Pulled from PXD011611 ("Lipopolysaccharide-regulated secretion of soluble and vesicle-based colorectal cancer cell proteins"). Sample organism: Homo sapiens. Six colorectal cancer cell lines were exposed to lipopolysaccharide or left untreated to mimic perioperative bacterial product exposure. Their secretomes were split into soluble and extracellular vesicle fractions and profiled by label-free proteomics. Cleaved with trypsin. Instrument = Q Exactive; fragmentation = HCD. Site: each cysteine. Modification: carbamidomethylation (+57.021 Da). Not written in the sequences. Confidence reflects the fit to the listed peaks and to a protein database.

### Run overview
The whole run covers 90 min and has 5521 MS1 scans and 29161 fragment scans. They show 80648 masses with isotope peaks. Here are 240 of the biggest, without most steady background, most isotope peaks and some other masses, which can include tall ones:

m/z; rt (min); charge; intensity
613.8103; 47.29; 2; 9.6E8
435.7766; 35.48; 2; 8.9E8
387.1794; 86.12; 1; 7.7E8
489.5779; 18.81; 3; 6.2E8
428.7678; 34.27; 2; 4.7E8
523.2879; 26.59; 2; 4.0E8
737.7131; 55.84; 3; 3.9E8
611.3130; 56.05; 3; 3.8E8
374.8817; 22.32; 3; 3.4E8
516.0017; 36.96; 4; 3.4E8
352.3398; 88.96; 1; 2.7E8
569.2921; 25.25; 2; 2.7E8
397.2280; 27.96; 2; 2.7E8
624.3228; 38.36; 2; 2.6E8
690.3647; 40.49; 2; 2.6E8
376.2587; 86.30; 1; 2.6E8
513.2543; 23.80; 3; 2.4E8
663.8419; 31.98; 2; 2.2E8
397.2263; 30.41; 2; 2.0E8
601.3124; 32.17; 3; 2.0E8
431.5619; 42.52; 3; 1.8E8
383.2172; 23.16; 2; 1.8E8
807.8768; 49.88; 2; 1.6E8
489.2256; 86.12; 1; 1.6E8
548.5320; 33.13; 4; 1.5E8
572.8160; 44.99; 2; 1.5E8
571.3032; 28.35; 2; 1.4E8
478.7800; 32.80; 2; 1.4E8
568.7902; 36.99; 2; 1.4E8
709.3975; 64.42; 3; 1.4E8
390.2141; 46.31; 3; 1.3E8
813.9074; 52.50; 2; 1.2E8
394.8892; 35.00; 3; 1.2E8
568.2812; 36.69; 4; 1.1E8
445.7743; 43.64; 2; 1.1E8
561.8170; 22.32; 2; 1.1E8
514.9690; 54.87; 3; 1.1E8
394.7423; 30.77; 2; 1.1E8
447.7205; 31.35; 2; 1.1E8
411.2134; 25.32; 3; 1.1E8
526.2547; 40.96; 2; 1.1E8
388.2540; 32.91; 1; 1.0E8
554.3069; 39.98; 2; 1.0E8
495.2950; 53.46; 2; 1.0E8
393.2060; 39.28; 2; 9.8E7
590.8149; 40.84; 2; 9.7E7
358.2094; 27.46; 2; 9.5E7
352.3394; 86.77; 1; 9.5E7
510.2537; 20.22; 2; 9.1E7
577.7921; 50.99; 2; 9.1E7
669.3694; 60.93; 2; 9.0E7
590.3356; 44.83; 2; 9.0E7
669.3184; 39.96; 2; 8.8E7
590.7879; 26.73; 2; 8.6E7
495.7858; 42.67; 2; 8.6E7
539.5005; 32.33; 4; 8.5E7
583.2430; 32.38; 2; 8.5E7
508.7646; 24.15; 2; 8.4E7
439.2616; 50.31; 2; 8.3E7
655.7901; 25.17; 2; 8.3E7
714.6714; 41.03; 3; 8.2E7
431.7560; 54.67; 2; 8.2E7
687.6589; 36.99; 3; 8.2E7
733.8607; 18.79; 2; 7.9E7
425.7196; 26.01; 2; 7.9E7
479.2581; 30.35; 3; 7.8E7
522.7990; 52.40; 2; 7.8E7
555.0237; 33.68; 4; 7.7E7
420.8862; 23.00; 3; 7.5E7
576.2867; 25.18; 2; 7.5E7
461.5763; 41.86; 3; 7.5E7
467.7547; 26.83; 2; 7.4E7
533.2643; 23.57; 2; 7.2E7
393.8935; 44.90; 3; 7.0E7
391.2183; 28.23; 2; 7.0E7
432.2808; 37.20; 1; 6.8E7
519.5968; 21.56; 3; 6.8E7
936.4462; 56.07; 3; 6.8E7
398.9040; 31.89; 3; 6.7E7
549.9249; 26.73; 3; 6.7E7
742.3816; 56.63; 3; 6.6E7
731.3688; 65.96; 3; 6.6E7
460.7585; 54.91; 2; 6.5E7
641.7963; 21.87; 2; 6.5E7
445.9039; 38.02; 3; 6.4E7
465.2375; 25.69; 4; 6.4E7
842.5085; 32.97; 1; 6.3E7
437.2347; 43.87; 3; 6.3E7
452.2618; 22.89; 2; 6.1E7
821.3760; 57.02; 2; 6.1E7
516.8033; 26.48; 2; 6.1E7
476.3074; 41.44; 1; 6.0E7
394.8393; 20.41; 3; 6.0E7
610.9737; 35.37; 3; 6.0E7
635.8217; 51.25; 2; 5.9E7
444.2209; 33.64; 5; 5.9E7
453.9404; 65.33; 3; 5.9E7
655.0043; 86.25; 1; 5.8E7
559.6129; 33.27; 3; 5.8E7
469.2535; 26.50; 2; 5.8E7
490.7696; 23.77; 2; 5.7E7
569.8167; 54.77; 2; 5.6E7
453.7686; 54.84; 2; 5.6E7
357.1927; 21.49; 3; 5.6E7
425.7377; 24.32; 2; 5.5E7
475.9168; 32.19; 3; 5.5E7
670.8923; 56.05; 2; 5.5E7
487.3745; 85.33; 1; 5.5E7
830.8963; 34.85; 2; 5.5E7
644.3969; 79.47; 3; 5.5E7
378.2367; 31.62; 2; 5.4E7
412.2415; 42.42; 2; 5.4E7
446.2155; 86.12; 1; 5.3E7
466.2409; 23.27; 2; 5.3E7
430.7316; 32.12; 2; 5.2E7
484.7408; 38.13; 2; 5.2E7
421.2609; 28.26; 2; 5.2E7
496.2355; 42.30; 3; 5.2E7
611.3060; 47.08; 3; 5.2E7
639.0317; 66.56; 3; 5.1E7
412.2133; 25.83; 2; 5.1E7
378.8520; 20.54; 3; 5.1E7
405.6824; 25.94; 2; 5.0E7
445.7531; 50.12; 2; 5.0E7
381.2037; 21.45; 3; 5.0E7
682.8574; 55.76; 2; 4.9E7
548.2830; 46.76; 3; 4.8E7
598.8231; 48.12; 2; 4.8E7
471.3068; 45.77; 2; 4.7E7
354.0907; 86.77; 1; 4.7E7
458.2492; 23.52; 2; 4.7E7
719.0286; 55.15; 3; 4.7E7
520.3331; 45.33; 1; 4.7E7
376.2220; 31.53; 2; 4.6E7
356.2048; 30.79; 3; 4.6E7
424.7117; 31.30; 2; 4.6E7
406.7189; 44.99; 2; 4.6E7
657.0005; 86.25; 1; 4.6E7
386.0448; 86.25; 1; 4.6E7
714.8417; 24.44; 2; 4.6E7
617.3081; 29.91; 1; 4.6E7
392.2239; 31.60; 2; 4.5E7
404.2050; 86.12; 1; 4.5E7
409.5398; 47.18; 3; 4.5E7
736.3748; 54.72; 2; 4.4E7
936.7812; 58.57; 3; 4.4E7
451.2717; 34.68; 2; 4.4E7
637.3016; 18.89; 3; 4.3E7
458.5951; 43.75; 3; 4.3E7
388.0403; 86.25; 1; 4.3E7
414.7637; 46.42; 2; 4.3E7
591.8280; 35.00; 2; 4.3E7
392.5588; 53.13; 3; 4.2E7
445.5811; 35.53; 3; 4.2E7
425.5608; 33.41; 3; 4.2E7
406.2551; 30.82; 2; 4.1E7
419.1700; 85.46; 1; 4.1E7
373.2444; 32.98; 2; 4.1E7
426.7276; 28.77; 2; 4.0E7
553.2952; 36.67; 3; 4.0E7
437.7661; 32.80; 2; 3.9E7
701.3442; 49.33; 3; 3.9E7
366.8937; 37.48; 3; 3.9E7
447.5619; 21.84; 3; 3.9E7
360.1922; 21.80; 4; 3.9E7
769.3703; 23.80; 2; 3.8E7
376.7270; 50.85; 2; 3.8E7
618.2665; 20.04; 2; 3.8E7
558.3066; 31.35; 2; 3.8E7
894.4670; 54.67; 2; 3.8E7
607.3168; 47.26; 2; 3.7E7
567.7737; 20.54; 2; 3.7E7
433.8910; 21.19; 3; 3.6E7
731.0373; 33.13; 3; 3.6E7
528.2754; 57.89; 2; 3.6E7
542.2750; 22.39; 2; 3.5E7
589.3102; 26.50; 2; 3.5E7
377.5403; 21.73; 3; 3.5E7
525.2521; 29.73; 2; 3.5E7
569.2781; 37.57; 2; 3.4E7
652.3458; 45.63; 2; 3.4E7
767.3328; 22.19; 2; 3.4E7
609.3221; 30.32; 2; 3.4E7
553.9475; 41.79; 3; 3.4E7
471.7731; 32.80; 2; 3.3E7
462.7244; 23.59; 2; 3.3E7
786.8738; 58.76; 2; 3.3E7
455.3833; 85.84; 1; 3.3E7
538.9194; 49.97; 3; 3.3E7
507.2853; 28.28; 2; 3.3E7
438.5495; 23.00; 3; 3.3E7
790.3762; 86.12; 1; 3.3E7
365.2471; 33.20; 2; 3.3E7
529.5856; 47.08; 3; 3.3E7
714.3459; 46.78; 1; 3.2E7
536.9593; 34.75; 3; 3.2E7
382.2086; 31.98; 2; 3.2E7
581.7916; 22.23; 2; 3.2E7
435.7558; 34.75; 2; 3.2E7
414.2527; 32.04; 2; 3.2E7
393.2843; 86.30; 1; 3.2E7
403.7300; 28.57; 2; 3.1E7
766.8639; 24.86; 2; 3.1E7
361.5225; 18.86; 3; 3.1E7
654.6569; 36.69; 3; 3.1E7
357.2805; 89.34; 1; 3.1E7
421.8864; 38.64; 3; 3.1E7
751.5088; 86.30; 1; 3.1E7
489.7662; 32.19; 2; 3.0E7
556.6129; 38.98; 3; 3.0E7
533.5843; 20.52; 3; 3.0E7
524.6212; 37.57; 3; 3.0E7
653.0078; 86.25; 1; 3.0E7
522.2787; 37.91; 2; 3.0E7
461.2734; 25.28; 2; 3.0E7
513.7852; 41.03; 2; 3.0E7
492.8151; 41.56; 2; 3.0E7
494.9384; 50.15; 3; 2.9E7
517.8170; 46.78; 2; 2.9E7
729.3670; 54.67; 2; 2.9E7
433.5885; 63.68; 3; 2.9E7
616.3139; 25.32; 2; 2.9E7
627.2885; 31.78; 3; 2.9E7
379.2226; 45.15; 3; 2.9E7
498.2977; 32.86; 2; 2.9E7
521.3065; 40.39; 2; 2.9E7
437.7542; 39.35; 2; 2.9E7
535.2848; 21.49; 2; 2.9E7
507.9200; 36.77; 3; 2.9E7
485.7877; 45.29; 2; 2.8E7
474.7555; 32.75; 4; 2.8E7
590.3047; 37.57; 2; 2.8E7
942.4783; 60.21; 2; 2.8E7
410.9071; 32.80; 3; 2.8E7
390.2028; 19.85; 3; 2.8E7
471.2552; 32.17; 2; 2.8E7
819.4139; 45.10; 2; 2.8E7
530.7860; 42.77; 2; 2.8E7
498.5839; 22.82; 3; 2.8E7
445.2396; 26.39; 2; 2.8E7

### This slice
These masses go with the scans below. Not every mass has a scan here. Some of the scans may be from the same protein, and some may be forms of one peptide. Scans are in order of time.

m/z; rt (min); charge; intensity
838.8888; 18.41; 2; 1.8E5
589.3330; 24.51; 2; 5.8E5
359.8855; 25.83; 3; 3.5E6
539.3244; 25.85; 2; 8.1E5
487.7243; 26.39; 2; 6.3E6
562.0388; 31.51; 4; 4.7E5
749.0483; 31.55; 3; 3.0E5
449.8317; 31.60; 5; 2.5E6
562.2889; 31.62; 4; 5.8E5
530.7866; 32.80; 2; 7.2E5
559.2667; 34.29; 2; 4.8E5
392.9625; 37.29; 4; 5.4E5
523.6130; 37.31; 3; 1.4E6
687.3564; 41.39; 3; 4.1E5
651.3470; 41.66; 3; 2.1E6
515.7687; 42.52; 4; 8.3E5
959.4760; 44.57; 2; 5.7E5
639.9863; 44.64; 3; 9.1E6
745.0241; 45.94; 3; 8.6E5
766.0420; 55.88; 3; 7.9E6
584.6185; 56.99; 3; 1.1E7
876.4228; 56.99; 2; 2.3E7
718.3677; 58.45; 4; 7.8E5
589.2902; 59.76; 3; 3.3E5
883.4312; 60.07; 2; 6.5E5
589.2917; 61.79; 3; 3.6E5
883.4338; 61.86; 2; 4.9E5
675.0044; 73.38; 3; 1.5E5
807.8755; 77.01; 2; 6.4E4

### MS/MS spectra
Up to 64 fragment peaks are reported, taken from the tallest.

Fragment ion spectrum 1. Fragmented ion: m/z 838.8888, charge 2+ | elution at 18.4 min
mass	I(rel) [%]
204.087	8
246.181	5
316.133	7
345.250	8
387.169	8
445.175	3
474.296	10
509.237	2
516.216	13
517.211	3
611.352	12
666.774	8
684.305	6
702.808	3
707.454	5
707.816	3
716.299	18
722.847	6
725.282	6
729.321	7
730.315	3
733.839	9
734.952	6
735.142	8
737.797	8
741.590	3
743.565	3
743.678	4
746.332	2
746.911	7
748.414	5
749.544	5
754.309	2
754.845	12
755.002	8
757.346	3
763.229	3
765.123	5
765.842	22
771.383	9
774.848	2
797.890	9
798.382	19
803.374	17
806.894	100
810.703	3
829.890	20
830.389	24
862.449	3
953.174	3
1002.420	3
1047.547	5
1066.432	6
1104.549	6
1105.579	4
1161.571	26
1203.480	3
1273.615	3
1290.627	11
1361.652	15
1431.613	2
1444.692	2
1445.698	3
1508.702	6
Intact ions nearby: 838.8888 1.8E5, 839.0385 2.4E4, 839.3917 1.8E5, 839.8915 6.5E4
What it could be:
1. APM[Oxidation]AEGGGQNHHEVVK | high
Identified fragments: 246.181 y(2) | 345.250 y(3) | 474.296 y(4) | 611.352 y(5) | 748.414 y(6) | 862.449 y(7) | 1047.547 y(9) | 1104.549 y(10) | 1161.571 y(11) | 1290.627 y(12) | 1361.652 y(13) | 1508.702 y(14) | 754.845 y(14)++ | 803.374 y(15)++ | 316.133 b(3) | 387.169 b(4) | 516.216 b(5) | 1066.432 b(11) | 1203.480 b(12) | 666.774 b(13)++ | 1431.613 b(14) | 716.299 b(14)++ | 765.842 b(15)++ | 1273.615 y(12)-NH3 | 1444.692 y(14)-CH4SO | 722.847 y(14)-CH4SO++ | 746.332 y(14)-NH3++ | 509.237 b(6)-CH4SO | 806.894 parent-CH4SO++ | 829.890 parent-H2O++ | 830.389 parent-NH3++ | 445.175 int(PM[Oxidation]AE) | 1445.698 y(14)-CH4SO 13C

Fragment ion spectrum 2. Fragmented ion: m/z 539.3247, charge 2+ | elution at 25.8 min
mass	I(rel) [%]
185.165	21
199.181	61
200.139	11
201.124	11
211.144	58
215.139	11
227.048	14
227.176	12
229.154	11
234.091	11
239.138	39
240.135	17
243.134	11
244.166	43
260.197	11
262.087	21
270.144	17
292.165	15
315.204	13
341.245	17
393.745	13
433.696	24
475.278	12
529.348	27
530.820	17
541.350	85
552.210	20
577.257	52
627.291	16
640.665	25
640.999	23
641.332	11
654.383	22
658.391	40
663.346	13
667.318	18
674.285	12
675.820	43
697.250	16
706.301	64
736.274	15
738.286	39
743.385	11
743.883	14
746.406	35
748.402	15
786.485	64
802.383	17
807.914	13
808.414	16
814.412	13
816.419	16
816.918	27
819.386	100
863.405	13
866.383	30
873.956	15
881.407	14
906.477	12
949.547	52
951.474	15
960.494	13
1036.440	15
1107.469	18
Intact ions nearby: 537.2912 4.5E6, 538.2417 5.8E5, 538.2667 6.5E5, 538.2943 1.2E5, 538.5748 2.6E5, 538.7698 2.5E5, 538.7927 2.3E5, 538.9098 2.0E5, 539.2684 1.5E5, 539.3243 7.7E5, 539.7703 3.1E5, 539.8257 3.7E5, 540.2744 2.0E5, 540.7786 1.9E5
What it could be:
1. KYKEALLGR | high
Identified fragments: 529.348 y(5) | 658.391 y(6) | 786.485 y(7) | 393.745 y(7)++ | 949.547 y(8) | 475.278 y(8)++ | 292.165 b(2)

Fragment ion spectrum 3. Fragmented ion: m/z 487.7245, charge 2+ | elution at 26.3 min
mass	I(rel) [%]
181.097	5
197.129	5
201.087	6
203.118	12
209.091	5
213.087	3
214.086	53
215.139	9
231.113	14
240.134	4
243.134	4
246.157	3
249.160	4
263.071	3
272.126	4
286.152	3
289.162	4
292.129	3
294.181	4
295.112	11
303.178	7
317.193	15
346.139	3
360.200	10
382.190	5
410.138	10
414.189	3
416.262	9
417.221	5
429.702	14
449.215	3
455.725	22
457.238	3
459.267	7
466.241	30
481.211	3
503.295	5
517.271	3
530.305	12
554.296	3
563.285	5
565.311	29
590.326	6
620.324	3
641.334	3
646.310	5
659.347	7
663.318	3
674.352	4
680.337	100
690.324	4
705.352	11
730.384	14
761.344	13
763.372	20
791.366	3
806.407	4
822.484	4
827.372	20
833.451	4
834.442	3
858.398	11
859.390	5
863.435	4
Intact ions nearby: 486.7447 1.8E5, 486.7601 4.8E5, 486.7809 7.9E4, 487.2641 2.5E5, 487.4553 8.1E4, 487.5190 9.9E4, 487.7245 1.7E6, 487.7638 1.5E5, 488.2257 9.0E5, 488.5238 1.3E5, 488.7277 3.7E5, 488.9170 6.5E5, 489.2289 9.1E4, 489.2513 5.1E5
What it could be:
1. FM[Oxidation]DVYQR | high
Identified fragments: 303.178 y(2) | 466.241 y(3) | 565.311 y(4) | 680.337 y(5) | 827.372 y(6) | 414.189 y(6)++ | 295.112 b(2) | 410.138 b(3) | 286.152 y(2)-NH3 | 449.215 y(3)-NH3 | 763.372 y(6)-CH4SO | 382.190 y(6)-CH4SO++ | 231.113 b(2)-CH4SO | 346.139 b(3)-CH4SO | 455.725 parent-CH4SO++

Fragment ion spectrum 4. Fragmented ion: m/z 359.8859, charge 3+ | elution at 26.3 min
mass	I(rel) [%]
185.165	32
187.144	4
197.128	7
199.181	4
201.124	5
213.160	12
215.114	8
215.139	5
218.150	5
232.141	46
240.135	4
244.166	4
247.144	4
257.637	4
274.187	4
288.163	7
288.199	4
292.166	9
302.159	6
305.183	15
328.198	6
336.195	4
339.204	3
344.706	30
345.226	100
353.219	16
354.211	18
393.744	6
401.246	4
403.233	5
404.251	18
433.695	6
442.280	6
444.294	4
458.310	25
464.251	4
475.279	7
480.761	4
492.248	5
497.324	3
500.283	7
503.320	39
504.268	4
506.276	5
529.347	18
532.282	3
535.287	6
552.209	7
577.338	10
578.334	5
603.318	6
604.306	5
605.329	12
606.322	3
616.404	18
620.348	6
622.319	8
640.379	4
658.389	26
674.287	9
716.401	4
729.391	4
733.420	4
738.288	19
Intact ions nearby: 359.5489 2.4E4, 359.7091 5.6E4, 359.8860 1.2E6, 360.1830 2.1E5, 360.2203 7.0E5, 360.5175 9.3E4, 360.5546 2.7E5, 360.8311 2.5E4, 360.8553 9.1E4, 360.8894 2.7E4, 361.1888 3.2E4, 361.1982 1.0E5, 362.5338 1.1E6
Same neutral mass as scan 2, in a different charge state and at about the same time. The peaks in common include that scan's b(2), y(5), y(6), y(7)++ and y(8)++.
What it could be:
1. KYKEALLGR | high
Identified fragments: 232.141 y(2) | 345.226 y(3) | 458.310 y(4) | 529.347 y(5) | 658.389 y(6) | 393.744 y(7)++ | 475.279 y(8)++ | 292.166 b(2) | 620.348 b(5) | 733.420 b(6) | 215.114 y(2)-NH3 | 328.198 y(3)-NH3 | 640.379 y(6)-H2O | 403.233 b(3)-NH3 | 532.282 b(4)-NH3 | 603.318 b(5)-NH3 | 302.159 b(5)-NH3++ | 716.401 b(6)-NH3 | 354.211 parent-NH3+++ | 492.248 int(YKEA)

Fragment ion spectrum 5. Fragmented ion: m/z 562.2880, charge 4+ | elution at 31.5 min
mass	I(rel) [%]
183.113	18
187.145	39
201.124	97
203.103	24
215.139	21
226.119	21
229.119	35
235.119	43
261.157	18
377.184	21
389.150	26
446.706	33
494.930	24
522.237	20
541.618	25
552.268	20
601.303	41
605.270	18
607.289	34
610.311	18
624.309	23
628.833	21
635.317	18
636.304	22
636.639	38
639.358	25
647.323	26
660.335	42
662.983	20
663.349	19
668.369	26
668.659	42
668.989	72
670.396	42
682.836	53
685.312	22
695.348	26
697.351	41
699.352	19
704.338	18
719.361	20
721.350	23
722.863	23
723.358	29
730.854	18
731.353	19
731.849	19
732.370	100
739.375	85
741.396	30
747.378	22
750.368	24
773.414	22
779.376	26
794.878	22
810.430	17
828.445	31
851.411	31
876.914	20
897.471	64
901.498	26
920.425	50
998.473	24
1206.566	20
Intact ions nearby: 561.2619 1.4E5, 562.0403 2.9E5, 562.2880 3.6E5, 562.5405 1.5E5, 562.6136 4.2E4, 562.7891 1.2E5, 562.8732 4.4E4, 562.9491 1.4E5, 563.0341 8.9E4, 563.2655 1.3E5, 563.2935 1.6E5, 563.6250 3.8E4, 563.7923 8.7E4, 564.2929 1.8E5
What it could be:
1. IKPHQGQHIGEM[Oxidation]SFLQHNK as its M+1 isotope | low
Identified fragments: 261.157 y(2) | 639.358 y(5) | 1206.566 y(10) | 660.335 y(11)++ | 636.304 y(16)+++ | 668.659 y(17)+++ | 876.914 y(15)-NH3++ | 721.350 b(13)-H2O++ | 794.878 b(14)-H2O++ | 636.639 y(16)+++ 13C | 668.989 y(17)+++ 13C

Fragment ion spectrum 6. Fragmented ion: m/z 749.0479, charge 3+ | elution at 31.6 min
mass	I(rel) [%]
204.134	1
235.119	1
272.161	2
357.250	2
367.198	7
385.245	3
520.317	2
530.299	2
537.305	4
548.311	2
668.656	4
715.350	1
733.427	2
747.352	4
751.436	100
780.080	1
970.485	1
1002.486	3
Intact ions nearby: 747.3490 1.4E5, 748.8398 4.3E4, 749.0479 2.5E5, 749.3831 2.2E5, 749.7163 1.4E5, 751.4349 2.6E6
What it could be:
1. IKPHQGQHIGEM[Oxidation]SFLQHNK | low
Identified fragments: 1002.486 y(17)++ | 668.656 y(17)+++ | 970.485 y(17)-CH4SO++

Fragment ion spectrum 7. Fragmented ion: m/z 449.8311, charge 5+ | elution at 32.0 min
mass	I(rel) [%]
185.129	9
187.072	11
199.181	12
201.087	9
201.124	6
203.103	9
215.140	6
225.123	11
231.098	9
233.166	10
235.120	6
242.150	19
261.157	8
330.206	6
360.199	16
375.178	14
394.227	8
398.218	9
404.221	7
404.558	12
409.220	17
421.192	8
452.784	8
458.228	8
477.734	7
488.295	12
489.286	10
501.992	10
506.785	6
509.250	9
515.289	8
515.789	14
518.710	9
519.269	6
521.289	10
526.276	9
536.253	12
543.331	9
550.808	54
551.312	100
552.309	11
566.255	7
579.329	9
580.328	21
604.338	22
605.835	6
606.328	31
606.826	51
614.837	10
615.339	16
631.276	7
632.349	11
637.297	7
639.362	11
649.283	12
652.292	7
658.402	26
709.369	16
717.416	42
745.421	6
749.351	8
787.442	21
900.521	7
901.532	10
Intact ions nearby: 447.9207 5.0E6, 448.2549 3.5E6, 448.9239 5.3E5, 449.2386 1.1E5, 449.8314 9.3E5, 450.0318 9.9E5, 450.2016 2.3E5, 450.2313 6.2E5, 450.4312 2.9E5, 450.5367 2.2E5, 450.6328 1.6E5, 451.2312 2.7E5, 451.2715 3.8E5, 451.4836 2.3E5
What it could be:
1. IKPHQGQHIGEM[Oxidation]SFLQHNK | fairly high
Identified fragments: 261.157 y(2) | 398.218 y(3) | 526.276 y(4) | 639.362 y(5) | 409.220 b(11)+++ | 458.228 b(12)+++ | 509.250 y(4)-NH3

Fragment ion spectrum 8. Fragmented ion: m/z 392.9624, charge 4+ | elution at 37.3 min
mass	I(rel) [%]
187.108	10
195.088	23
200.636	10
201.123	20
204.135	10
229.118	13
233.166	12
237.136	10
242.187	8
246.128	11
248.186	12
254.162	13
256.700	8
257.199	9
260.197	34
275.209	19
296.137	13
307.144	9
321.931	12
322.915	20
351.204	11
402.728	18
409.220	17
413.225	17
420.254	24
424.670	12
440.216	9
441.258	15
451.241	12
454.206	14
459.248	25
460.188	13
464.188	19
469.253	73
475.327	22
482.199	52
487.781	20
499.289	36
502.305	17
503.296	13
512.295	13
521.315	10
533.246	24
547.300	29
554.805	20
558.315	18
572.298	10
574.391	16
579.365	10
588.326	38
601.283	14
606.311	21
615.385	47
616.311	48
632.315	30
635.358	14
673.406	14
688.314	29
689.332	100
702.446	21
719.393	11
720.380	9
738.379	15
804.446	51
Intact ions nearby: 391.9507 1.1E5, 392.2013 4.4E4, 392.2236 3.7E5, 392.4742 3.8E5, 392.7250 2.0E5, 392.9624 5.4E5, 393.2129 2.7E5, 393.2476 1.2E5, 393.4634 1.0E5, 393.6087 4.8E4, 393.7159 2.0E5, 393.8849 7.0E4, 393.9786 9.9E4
What it could be:
1. GHTGEIGLDDVSLKK | high
Identified fragments: 275.209 y(2) | 475.327 y(4) | 574.391 y(5) | 804.446 y(7) | 402.728 y(7)++ | 487.781 y(9)++ | 195.088 b(2) | 296.137 b(3) | 482.199 b(5) | 257.199 y(2)-H2O | 464.188 b(5)-H2O | 454.206 a(5)

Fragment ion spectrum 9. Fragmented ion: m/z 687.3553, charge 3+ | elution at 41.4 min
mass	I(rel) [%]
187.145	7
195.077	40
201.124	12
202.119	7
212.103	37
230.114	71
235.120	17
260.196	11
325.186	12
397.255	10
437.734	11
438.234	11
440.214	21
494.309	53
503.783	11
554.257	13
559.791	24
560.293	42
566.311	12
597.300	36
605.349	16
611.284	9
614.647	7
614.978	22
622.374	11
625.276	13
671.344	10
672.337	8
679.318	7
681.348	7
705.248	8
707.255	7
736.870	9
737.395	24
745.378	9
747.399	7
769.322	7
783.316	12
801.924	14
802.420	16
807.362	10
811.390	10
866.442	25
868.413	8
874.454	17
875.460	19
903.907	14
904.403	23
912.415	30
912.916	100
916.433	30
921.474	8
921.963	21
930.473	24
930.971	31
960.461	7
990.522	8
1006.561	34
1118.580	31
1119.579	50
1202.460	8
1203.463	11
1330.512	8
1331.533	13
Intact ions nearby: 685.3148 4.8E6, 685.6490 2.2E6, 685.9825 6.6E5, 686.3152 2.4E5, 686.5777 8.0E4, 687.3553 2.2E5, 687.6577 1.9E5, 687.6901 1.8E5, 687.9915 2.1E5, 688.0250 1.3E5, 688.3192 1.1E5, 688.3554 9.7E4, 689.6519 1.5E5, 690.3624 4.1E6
What it could be: not identified

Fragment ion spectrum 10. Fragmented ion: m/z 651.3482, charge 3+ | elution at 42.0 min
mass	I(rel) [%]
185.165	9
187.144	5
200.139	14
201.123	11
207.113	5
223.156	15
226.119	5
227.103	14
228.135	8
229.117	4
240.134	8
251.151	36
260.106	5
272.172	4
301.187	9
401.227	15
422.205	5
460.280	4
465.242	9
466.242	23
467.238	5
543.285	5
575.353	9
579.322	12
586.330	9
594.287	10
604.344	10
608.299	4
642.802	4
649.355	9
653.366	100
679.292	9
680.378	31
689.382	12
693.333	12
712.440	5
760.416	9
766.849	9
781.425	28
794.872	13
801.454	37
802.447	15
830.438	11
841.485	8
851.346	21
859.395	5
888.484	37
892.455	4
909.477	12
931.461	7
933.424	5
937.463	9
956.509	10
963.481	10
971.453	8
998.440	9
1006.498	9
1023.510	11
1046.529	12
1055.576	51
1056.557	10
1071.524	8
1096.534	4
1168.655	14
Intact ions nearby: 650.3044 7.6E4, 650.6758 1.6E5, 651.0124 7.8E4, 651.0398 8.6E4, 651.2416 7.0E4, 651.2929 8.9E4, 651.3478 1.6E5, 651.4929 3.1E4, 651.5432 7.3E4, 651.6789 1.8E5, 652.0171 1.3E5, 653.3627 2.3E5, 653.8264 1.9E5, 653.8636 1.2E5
What it could be:
1. AKFVGTPEVNQTTLYQR | high
Identified fragments: 466.242 y(3) | 579.322 y(4) | 680.378 y(5) | 781.425 y(6) | 909.477 y(7) | 1023.510 y(8) | 200.139 b(2) | 604.344 b(6) | 830.438 b(8) | 892.455 y(7)-NH3 | 1006.498 y(8)-NH3 | 586.330 b(6)-H2O | 802.447 a(8)

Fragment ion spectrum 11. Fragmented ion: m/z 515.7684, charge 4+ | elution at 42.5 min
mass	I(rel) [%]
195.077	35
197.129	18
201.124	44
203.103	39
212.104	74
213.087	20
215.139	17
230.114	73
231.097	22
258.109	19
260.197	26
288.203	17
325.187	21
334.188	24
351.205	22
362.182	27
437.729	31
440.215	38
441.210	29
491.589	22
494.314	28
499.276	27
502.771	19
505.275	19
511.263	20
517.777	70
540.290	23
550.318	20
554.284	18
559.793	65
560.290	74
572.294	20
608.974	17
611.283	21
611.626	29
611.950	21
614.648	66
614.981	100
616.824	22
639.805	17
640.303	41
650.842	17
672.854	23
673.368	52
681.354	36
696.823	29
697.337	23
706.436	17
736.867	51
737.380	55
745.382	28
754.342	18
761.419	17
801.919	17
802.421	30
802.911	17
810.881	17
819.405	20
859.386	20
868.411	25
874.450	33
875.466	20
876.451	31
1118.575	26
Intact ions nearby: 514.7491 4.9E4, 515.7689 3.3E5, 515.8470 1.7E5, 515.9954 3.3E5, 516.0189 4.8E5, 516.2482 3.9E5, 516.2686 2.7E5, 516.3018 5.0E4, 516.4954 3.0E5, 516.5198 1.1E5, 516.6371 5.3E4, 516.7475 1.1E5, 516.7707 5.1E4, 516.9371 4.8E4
What it could be:
1. SIQEIQELDKDDE[Methyl]SLRK | medium
2. SIQEIQELDKDDESLR[Methyl]K | very low
3. SIQEIQELDKDD[Methyl]ESLRK | very low
The peaks do not settle the modification site.
Identified fragments (first sequence): 761.419 y(6) | 876.451 y(7) | 502.771 y(8)++ | 560.290 y(9)++ | 616.824 y(10)++ | 681.354 y(11)++ | 745.382 y(12)++ | 801.919 y(13)++ | 201.124 b(2) | 736.867 y(12)-NH3++ | 440.215 b(4)-H2O | 554.284 b(5)-NH3 | 511.263 parent-H2O++++ | 802.421 y(13)++ 13C

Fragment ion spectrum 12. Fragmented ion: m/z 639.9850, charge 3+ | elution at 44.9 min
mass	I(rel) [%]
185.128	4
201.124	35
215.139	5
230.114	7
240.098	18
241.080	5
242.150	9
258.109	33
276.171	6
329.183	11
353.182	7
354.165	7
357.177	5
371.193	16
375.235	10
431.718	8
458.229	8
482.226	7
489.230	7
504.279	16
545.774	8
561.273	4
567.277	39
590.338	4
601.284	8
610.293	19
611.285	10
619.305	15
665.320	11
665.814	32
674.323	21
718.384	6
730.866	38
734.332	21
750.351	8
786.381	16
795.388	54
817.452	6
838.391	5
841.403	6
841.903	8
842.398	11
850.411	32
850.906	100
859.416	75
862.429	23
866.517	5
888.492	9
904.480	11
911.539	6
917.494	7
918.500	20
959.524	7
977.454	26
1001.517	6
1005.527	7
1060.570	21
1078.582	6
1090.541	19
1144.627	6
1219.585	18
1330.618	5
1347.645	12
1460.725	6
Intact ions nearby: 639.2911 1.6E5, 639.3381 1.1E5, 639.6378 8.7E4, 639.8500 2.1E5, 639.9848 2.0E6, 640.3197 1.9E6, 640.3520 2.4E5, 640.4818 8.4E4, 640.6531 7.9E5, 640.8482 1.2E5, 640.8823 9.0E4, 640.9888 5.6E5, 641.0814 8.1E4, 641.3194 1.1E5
What it could be:
1. SIQEIQELDKDDESLR | high
Identified fragments: 375.235 y(3) | 504.279 y(4) | 619.305 y(5) | 734.332 y(6) | 862.429 y(7) | 431.718 y(7)++ | 977.454 y(8) | 489.230 y(8)++ | 1090.541 y(9) | 545.774 y(9)++ | 1219.585 y(10) | 610.293 y(10)++ | 1347.645 y(11) | 674.323 y(11)++ | 1460.725 y(12) | 730.866 y(12)++ | 795.388 y(13)++ | 859.416 y(14)++ | 201.124 b(2) | 329.183 b(3) | 458.229 b(4) | 1330.618 y(11)-NH3 | 665.320 y(11)-H2O++ | 665.814 y(11)-NH3++ | 786.381 y(13)-H2O++ | 850.411 y(14)-H2O++ | 850.906 y(14)-NH3++ | 230.114 int(QE-CO) | 240.098 int(QE-H2O) | 242.150 int(IQ) | 258.109 int(QE) | 353.182 int(IQE-H2O) | 371.193 int(IQE)

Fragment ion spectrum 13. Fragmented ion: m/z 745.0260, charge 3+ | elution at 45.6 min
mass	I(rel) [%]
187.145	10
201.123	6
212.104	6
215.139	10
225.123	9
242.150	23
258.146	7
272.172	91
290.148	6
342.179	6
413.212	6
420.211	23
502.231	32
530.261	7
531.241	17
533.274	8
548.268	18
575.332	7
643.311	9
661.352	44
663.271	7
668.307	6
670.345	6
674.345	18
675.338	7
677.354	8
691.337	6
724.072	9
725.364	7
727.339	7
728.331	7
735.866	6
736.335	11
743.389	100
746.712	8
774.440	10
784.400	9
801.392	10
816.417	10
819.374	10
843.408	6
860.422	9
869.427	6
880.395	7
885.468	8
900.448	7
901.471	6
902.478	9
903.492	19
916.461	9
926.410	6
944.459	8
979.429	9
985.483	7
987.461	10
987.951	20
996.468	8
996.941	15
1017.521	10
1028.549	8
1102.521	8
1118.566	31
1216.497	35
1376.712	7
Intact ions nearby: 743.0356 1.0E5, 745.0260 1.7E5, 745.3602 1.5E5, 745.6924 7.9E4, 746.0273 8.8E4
What it could be:
1. LQSGTHCLW[Dioxidation]TDQLLQGSEK | fairly high
Identified fragments: 420.211 y(4) | 548.268 y(5) | 661.352 y(6) | 774.440 y(7) | 902.478 y(8) | 1017.521 y(9) | 1118.566 y(10) | 725.364 y(12)++ | 996.468 y(17)++ | 242.150 b(2) | 843.408 b(14)++ | 258.146 y(2)-H2O | 530.261 y(5)-H2O | 531.241 y(5)-NH3 | 885.468 y(8)-NH3 | 987.461 y(17)-H2O++ | 987.951 y(17)-NH3++ | 225.123 b(2)-NH3 | 880.395 b(8)-NH3

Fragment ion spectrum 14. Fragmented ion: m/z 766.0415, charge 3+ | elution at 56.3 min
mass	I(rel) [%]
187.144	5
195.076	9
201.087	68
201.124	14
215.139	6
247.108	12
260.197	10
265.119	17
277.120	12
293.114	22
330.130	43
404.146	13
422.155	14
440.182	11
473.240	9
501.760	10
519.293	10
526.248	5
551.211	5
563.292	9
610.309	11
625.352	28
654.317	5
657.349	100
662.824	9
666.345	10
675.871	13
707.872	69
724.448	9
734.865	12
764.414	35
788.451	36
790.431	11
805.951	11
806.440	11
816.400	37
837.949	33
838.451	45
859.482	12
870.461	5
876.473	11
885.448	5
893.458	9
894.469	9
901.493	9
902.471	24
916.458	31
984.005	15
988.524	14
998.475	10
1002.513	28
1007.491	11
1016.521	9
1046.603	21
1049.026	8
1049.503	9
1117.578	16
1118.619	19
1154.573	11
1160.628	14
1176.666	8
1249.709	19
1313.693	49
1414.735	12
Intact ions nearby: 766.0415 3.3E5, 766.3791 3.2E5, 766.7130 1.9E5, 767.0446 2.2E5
What it could be:
1. AEEYEFLTPVEEAPKGM[Oxidation]LAR | high
Identified fragments: 563.292 y(5) | 788.451 y(7) | 859.482 y(8) | 988.524 y(9) | 1117.578 y(10) | 1313.693 y(12) | 657.349 y(12)++ | 1414.735 y(13) | 707.872 y(13)++ | 764.414 y(14)++ | 837.949 y(15)++ | 902.471 y(16)++ | 984.005 y(17)++ | 201.087 b(2) | 330.130 b(3) | 724.448 y(7)-CH4SO | 625.352 y(12)-CH4SO++ | 675.871 y(13)-CH4SO++ | 805.951 y(15)-CH4SO++ | 893.458 y(16)-H2O++ | 187.144 int(LT-CO) | 215.139 int(LT) | 265.119 int(EY-CO) | 277.120 int(EF) | 293.114 int(EY) | 404.146 int(EEY-H2O) | 422.155 int(EEY) | 440.182 int(YEF) | 526.248 int(PVEEA) | 838.451 y(15)++ 13C

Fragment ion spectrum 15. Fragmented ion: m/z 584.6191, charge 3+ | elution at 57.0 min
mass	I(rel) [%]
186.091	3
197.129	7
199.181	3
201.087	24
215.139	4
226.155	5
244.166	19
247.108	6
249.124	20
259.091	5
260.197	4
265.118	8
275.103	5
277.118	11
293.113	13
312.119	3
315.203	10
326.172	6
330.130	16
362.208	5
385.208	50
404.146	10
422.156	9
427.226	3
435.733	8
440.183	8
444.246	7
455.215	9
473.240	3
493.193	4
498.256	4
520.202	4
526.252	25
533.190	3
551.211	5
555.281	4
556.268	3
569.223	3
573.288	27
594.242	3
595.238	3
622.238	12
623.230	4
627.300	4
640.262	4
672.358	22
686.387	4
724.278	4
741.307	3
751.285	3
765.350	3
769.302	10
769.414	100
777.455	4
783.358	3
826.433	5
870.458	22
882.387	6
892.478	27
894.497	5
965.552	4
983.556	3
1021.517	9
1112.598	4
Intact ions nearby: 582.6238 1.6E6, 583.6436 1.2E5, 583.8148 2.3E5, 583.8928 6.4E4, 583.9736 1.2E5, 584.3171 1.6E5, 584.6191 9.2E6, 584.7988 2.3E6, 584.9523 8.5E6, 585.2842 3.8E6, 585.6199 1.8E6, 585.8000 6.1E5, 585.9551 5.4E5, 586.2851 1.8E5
Against scan 14, this peptide measures about 544.27 Da lighter. Shared peaks include that scan's b(2) and b(3). Moved by the same mass, divided by the ion's charge: that scan's y(9) to 444.246 (y(4) here), y(12) to 769.414 (y(7) here), y(12)++ to 385.208 (y(7)++ here), y(13) to 870.458 (y(8) here), y(13)++ to 435.733 (y(8)++ here).
What it could be:
1. AEEYEFLTPVEEAPK | high
Identified fragments: 244.166 y(2) | 315.203 y(3) | 444.246 y(4) | 573.288 y(5) | 672.358 y(6) | 769.414 y(7) | 385.208 y(7)++ | 870.458 y(8) | 435.733 y(8)++ | 201.087 b(2) | 330.130 b(3) | 493.193 b(4) | 622.238 b(5) | 769.302 b(6) | 882.387 b(7) | 226.155 y(2)-H2O | 555.281 y(5)-H2O | 556.268 y(5)-NH3 | 1112.598 y(10)-H2O | 312.119 b(3)-H2O | 594.242 a(5) | 741.307 a(6) | 197.129 int(PV) | 215.139 int(LT) | 249.124 int(EF-CO) | 259.091 int(EE) | 265.118 int(EY-CO) | 275.103 int(EY-H2O) | 277.118 int(EF) | 293.113 int(EY) | 326.172 int(PVE) | 362.208 int(FLT) | 404.146 int(EEY-H2O) | 422.156 int(EEY) | 440.183 int(YEF) | 455.215 int(PVEE) | 526.252 int(PVEEA) | 569.223 int(EYEF)

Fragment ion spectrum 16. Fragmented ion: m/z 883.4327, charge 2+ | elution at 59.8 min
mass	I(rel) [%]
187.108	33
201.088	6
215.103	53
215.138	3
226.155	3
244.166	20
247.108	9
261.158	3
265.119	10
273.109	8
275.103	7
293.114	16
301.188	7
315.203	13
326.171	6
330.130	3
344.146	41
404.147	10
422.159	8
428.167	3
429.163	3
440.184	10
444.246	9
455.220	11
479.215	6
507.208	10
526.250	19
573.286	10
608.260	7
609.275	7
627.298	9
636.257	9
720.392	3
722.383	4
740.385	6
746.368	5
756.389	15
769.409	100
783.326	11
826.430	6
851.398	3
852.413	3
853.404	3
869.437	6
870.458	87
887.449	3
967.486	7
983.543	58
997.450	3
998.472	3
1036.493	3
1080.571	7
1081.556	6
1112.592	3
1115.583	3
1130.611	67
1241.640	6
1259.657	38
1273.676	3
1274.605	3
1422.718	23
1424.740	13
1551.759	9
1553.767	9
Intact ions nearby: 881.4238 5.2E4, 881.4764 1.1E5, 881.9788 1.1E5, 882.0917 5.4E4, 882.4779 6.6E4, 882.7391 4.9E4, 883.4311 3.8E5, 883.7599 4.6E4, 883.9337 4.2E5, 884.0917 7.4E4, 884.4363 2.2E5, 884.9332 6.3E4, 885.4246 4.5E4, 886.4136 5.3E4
Relative to scan 15, the neutral mass is about 14.02 Da heavier. Shared peaks include that scan's y(2), y(3), y(4), y(5), y(7) and y(8). Shifted by that mass: scan 15's b(2) to 215.103, b(3) to 344.146, b(4) to 507.208, b(5) to 636.257, b(6) to 783.326.
What it could be:
1. AE[Methyl]EYEFLTPVEEAPK | fairly high
Identified fragments: 244.166 y(2) | 315.203 y(3) | 444.246 y(4) | 573.286 y(5) | 769.409 y(7) | 870.458 y(8) | 983.543 y(9) | 1130.611 y(10) | 1259.657 y(11) | 1422.718 y(12) | 1551.759 y(13) | 215.103 b(2) | 344.146 b(3) | 507.208 b(4) | 636.257 b(5) | 783.326 b(6) | 997.450 b(8) | 226.155 y(2)-H2O | 1112.592 y(10)-H2O | 1241.640 y(11)-H2O | 187.108 a(2) | 479.215 a(4) | 608.260 a(5) | 201.088 int(EA) | 215.138 int(LT) | 261.158 int(FL) | 265.119 int(EY-CO) | 273.109 int(E[Methyl]E) | 275.103 int(EY-H2O) | 293.114 int(EY) | 326.171 int(PVE) | 330.130 int(EEA) | 404.147 int(EYE-H2O) | 422.159 int(EYE) | 440.184 int(YEF) | 526.250 int(PVEEA)

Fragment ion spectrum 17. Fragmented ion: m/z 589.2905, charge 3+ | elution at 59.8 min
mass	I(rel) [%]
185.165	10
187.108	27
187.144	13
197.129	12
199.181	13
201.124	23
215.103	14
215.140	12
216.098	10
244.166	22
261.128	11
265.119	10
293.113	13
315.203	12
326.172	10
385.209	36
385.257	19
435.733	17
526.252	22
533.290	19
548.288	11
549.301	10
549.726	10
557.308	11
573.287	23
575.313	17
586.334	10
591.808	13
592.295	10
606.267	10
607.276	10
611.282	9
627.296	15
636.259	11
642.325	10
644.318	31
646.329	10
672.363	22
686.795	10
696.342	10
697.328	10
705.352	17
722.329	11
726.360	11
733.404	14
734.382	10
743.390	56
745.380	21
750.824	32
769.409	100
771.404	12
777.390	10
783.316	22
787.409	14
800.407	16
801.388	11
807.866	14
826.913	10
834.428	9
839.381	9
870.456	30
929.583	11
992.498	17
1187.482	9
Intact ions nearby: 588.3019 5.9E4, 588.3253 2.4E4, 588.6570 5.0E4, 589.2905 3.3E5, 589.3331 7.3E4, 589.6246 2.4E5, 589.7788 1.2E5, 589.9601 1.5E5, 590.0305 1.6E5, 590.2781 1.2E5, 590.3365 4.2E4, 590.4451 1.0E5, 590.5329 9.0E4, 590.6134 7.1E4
Same neutral mass as scan 16, in a different charge state and at about the same time. The peaks in common include that scan's b(2), b(5), b(6), y(2), y(3), y(5), y(7) and y(8).
What it could be:
1. AE[Methyl]EYEFLTPVEEAPK | medium
2. AEEYE[Methyl]FLTPVEEAPK | very low
3. AEE[Methyl]YEFLTPVEEAPK | very low
The peaks do not settle the modification site.
Identified fragments (first sequence): 244.166 y(2) | 315.203 y(3) | 573.287 y(5) | 672.363 y(6) | 769.409 y(7) | 385.209 y(7)++ | 870.456 y(8) | 435.733 y(8)++ | 215.103 b(2) | 636.259 b(5) | 783.316 b(6) | 187.108 a(2) | 326.172 int(PVE) | 526.252 int(PVEEA)

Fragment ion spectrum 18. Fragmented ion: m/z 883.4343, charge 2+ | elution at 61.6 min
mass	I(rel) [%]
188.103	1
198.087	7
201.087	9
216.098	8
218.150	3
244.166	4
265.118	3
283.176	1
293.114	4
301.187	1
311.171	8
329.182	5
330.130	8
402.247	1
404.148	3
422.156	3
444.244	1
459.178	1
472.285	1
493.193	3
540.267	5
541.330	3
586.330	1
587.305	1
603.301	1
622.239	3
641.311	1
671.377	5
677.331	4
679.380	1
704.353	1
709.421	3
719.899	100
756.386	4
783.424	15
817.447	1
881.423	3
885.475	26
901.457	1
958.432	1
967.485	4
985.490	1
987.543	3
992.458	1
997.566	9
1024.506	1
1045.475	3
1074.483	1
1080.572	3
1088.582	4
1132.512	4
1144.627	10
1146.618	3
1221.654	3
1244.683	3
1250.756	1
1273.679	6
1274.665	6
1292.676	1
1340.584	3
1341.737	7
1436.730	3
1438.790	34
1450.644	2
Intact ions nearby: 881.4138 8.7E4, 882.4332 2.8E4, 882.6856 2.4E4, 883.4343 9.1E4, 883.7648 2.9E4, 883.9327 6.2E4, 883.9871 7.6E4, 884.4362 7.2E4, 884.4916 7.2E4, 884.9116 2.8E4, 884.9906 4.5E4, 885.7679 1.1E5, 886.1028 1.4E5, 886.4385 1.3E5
Relative to scan 15, this peptide measures about 14.02 Da heavier. Recurring here: scan 15's b(2), b(3), b(4), b(5), y(2) and y(4). Shifted by that mass: scan 15's y(5) to 587.305, y(7) to 783.424.
What it could be:
1. AEEYEFLTPVE[Methyl]EAPK | fairly high
2. AEEYEFLTPVEE[Methyl]APK | very low
The peaks do not settle the modification site.
Identified fragments (first sequence): 244.166 y(2) | 444.244 y(4) | 587.305 y(5) | 783.424 y(7) | 997.566 y(9) | 1144.627 y(10) | 1273.679 y(11) | 1436.730 y(12) | 201.087 b(2) | 330.130 b(3) | 493.193 b(4) | 622.239 b(5)

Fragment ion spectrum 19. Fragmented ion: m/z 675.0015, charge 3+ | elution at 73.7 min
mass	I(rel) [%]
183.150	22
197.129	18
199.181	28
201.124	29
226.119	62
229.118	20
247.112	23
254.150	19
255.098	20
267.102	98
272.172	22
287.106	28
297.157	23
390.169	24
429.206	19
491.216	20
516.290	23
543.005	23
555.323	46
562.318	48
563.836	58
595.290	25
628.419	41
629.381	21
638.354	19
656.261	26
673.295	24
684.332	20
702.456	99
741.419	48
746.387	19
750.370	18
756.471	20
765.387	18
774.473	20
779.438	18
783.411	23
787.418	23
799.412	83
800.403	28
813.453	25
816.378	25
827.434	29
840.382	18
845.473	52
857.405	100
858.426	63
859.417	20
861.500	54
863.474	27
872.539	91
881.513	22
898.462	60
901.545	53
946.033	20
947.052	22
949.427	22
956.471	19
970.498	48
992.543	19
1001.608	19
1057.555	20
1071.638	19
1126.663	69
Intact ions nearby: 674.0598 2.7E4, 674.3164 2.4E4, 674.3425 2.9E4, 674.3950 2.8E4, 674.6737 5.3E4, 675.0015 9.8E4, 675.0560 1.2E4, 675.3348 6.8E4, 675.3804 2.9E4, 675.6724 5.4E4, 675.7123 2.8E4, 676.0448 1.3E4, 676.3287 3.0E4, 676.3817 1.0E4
What it could be:
1. ALKNNSNDIVNAIM[Oxidation]ELTM[Oxidation] | fairly high
Identified fragments: 267.102 y(2) | 656.261 y(5) | 840.382 y(7) | 857.405 b(8) | 429.206 b(8)++ | 970.498 b(9) | 491.216 y(4)-H2O

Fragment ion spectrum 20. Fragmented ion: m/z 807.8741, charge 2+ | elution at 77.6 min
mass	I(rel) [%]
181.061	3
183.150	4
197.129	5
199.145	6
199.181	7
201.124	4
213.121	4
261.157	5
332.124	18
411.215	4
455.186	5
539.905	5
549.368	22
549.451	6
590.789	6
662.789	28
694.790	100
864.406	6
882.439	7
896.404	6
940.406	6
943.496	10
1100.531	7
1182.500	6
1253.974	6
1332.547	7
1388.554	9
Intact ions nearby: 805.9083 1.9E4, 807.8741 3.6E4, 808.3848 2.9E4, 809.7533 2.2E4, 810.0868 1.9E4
What it could be: unassigned

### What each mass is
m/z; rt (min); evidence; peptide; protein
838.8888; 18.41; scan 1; APM[Oxidation]AEGGGQNHHEVVK; VEGFA
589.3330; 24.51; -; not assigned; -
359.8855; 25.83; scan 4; KYKEALLGR; ARHGDIA
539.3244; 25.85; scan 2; KYKEALLGR; ARHGDIA
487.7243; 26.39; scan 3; FM[Oxidation]DVYQR; VEGFA
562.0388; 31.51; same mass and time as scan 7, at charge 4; IKPHQGQHIGEM[Oxidation]SFLQHNK; VEGFA
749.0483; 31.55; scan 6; IKPHQGQHIGEM[Oxidation]SFLQHNK (uncertain); VEGFA, if the peptide is right
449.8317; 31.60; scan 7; IKPHQGQHIGEM[Oxidation]SFLQHNK; VEGFA
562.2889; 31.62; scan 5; IKPHQGQHIGEM[Oxidation]SFLQHNK as its M+1 isotope (only a guess); VEGFA, if the peptide is right
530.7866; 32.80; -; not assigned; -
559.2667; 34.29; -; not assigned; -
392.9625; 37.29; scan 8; GHTGEIGLDDVSLKK; NPNT
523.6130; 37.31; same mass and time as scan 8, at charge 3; GHTGEIGLDDVSLKK; NPNT
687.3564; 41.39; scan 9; not assigned; -
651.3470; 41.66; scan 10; AKFVGTPEVNQTTLYQR; TIMP1
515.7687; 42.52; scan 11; SIQEIQELDKDDE[Methyl]SLRK (site uncertain); ARHGDIA
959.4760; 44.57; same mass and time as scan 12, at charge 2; SIQEIQELDKDDESLR; ARHGDIA
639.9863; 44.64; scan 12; SIQEIQELDKDDESLR; ARHGDIA
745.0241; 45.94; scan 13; LQSGTHCLW[Dioxidation]TDQLLQGSEK; TIMP1
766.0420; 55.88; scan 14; AEEYEFLTPVEEAPKGM[Oxidation]LAR; ARHGDIA
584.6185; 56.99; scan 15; AEEYEFLTPVEEAPK; ARHGDIA
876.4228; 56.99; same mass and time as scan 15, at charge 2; AEEYEFLTPVEEAPK; ARHGDIA
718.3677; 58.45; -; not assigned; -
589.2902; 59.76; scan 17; AE[Methyl]EYEFLTPVEEAPK (site uncertain); ARHGDIA
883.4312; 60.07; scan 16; AE[Methyl]EYEFLTPVEEAPK; ARHGDIA
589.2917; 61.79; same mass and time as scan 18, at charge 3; AEEYEFLTPVE[Methyl]EAPK (site uncertain); ARHGDIA
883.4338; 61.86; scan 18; AEEYEFLTPVE[Methyl]EAPK (site uncertain); ARHGDIA
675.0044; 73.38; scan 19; ALKNNSNDIVNAIM[Oxidation]ELTM[Oxidation]; NACA
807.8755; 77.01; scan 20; not assigned; -

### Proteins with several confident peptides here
- Scans 1, 3 and 7: 3 peptides of Vascular endothelial growth factor A, long form (VEGFA, P15692). These scans cover residues 207-229 and 289-307 of its 395 residues. Scans 5 and 6 may belong here too.
- Scans 2, 4, 11, 12, 14, 15, 16, 17 and 18: 5 peptides of Rho GDP-dissociation inhibitor 1 (ARHGDIA, P52565). These scans cover residues 34-58 and 153-172 of its 204 residues.
- Scans 10 and 13: 2 peptides of Metalloproteinase inhibitor 1 (TIMP1, P01033). These scans cover residues 44-60 and 162-180 of its 207 residues.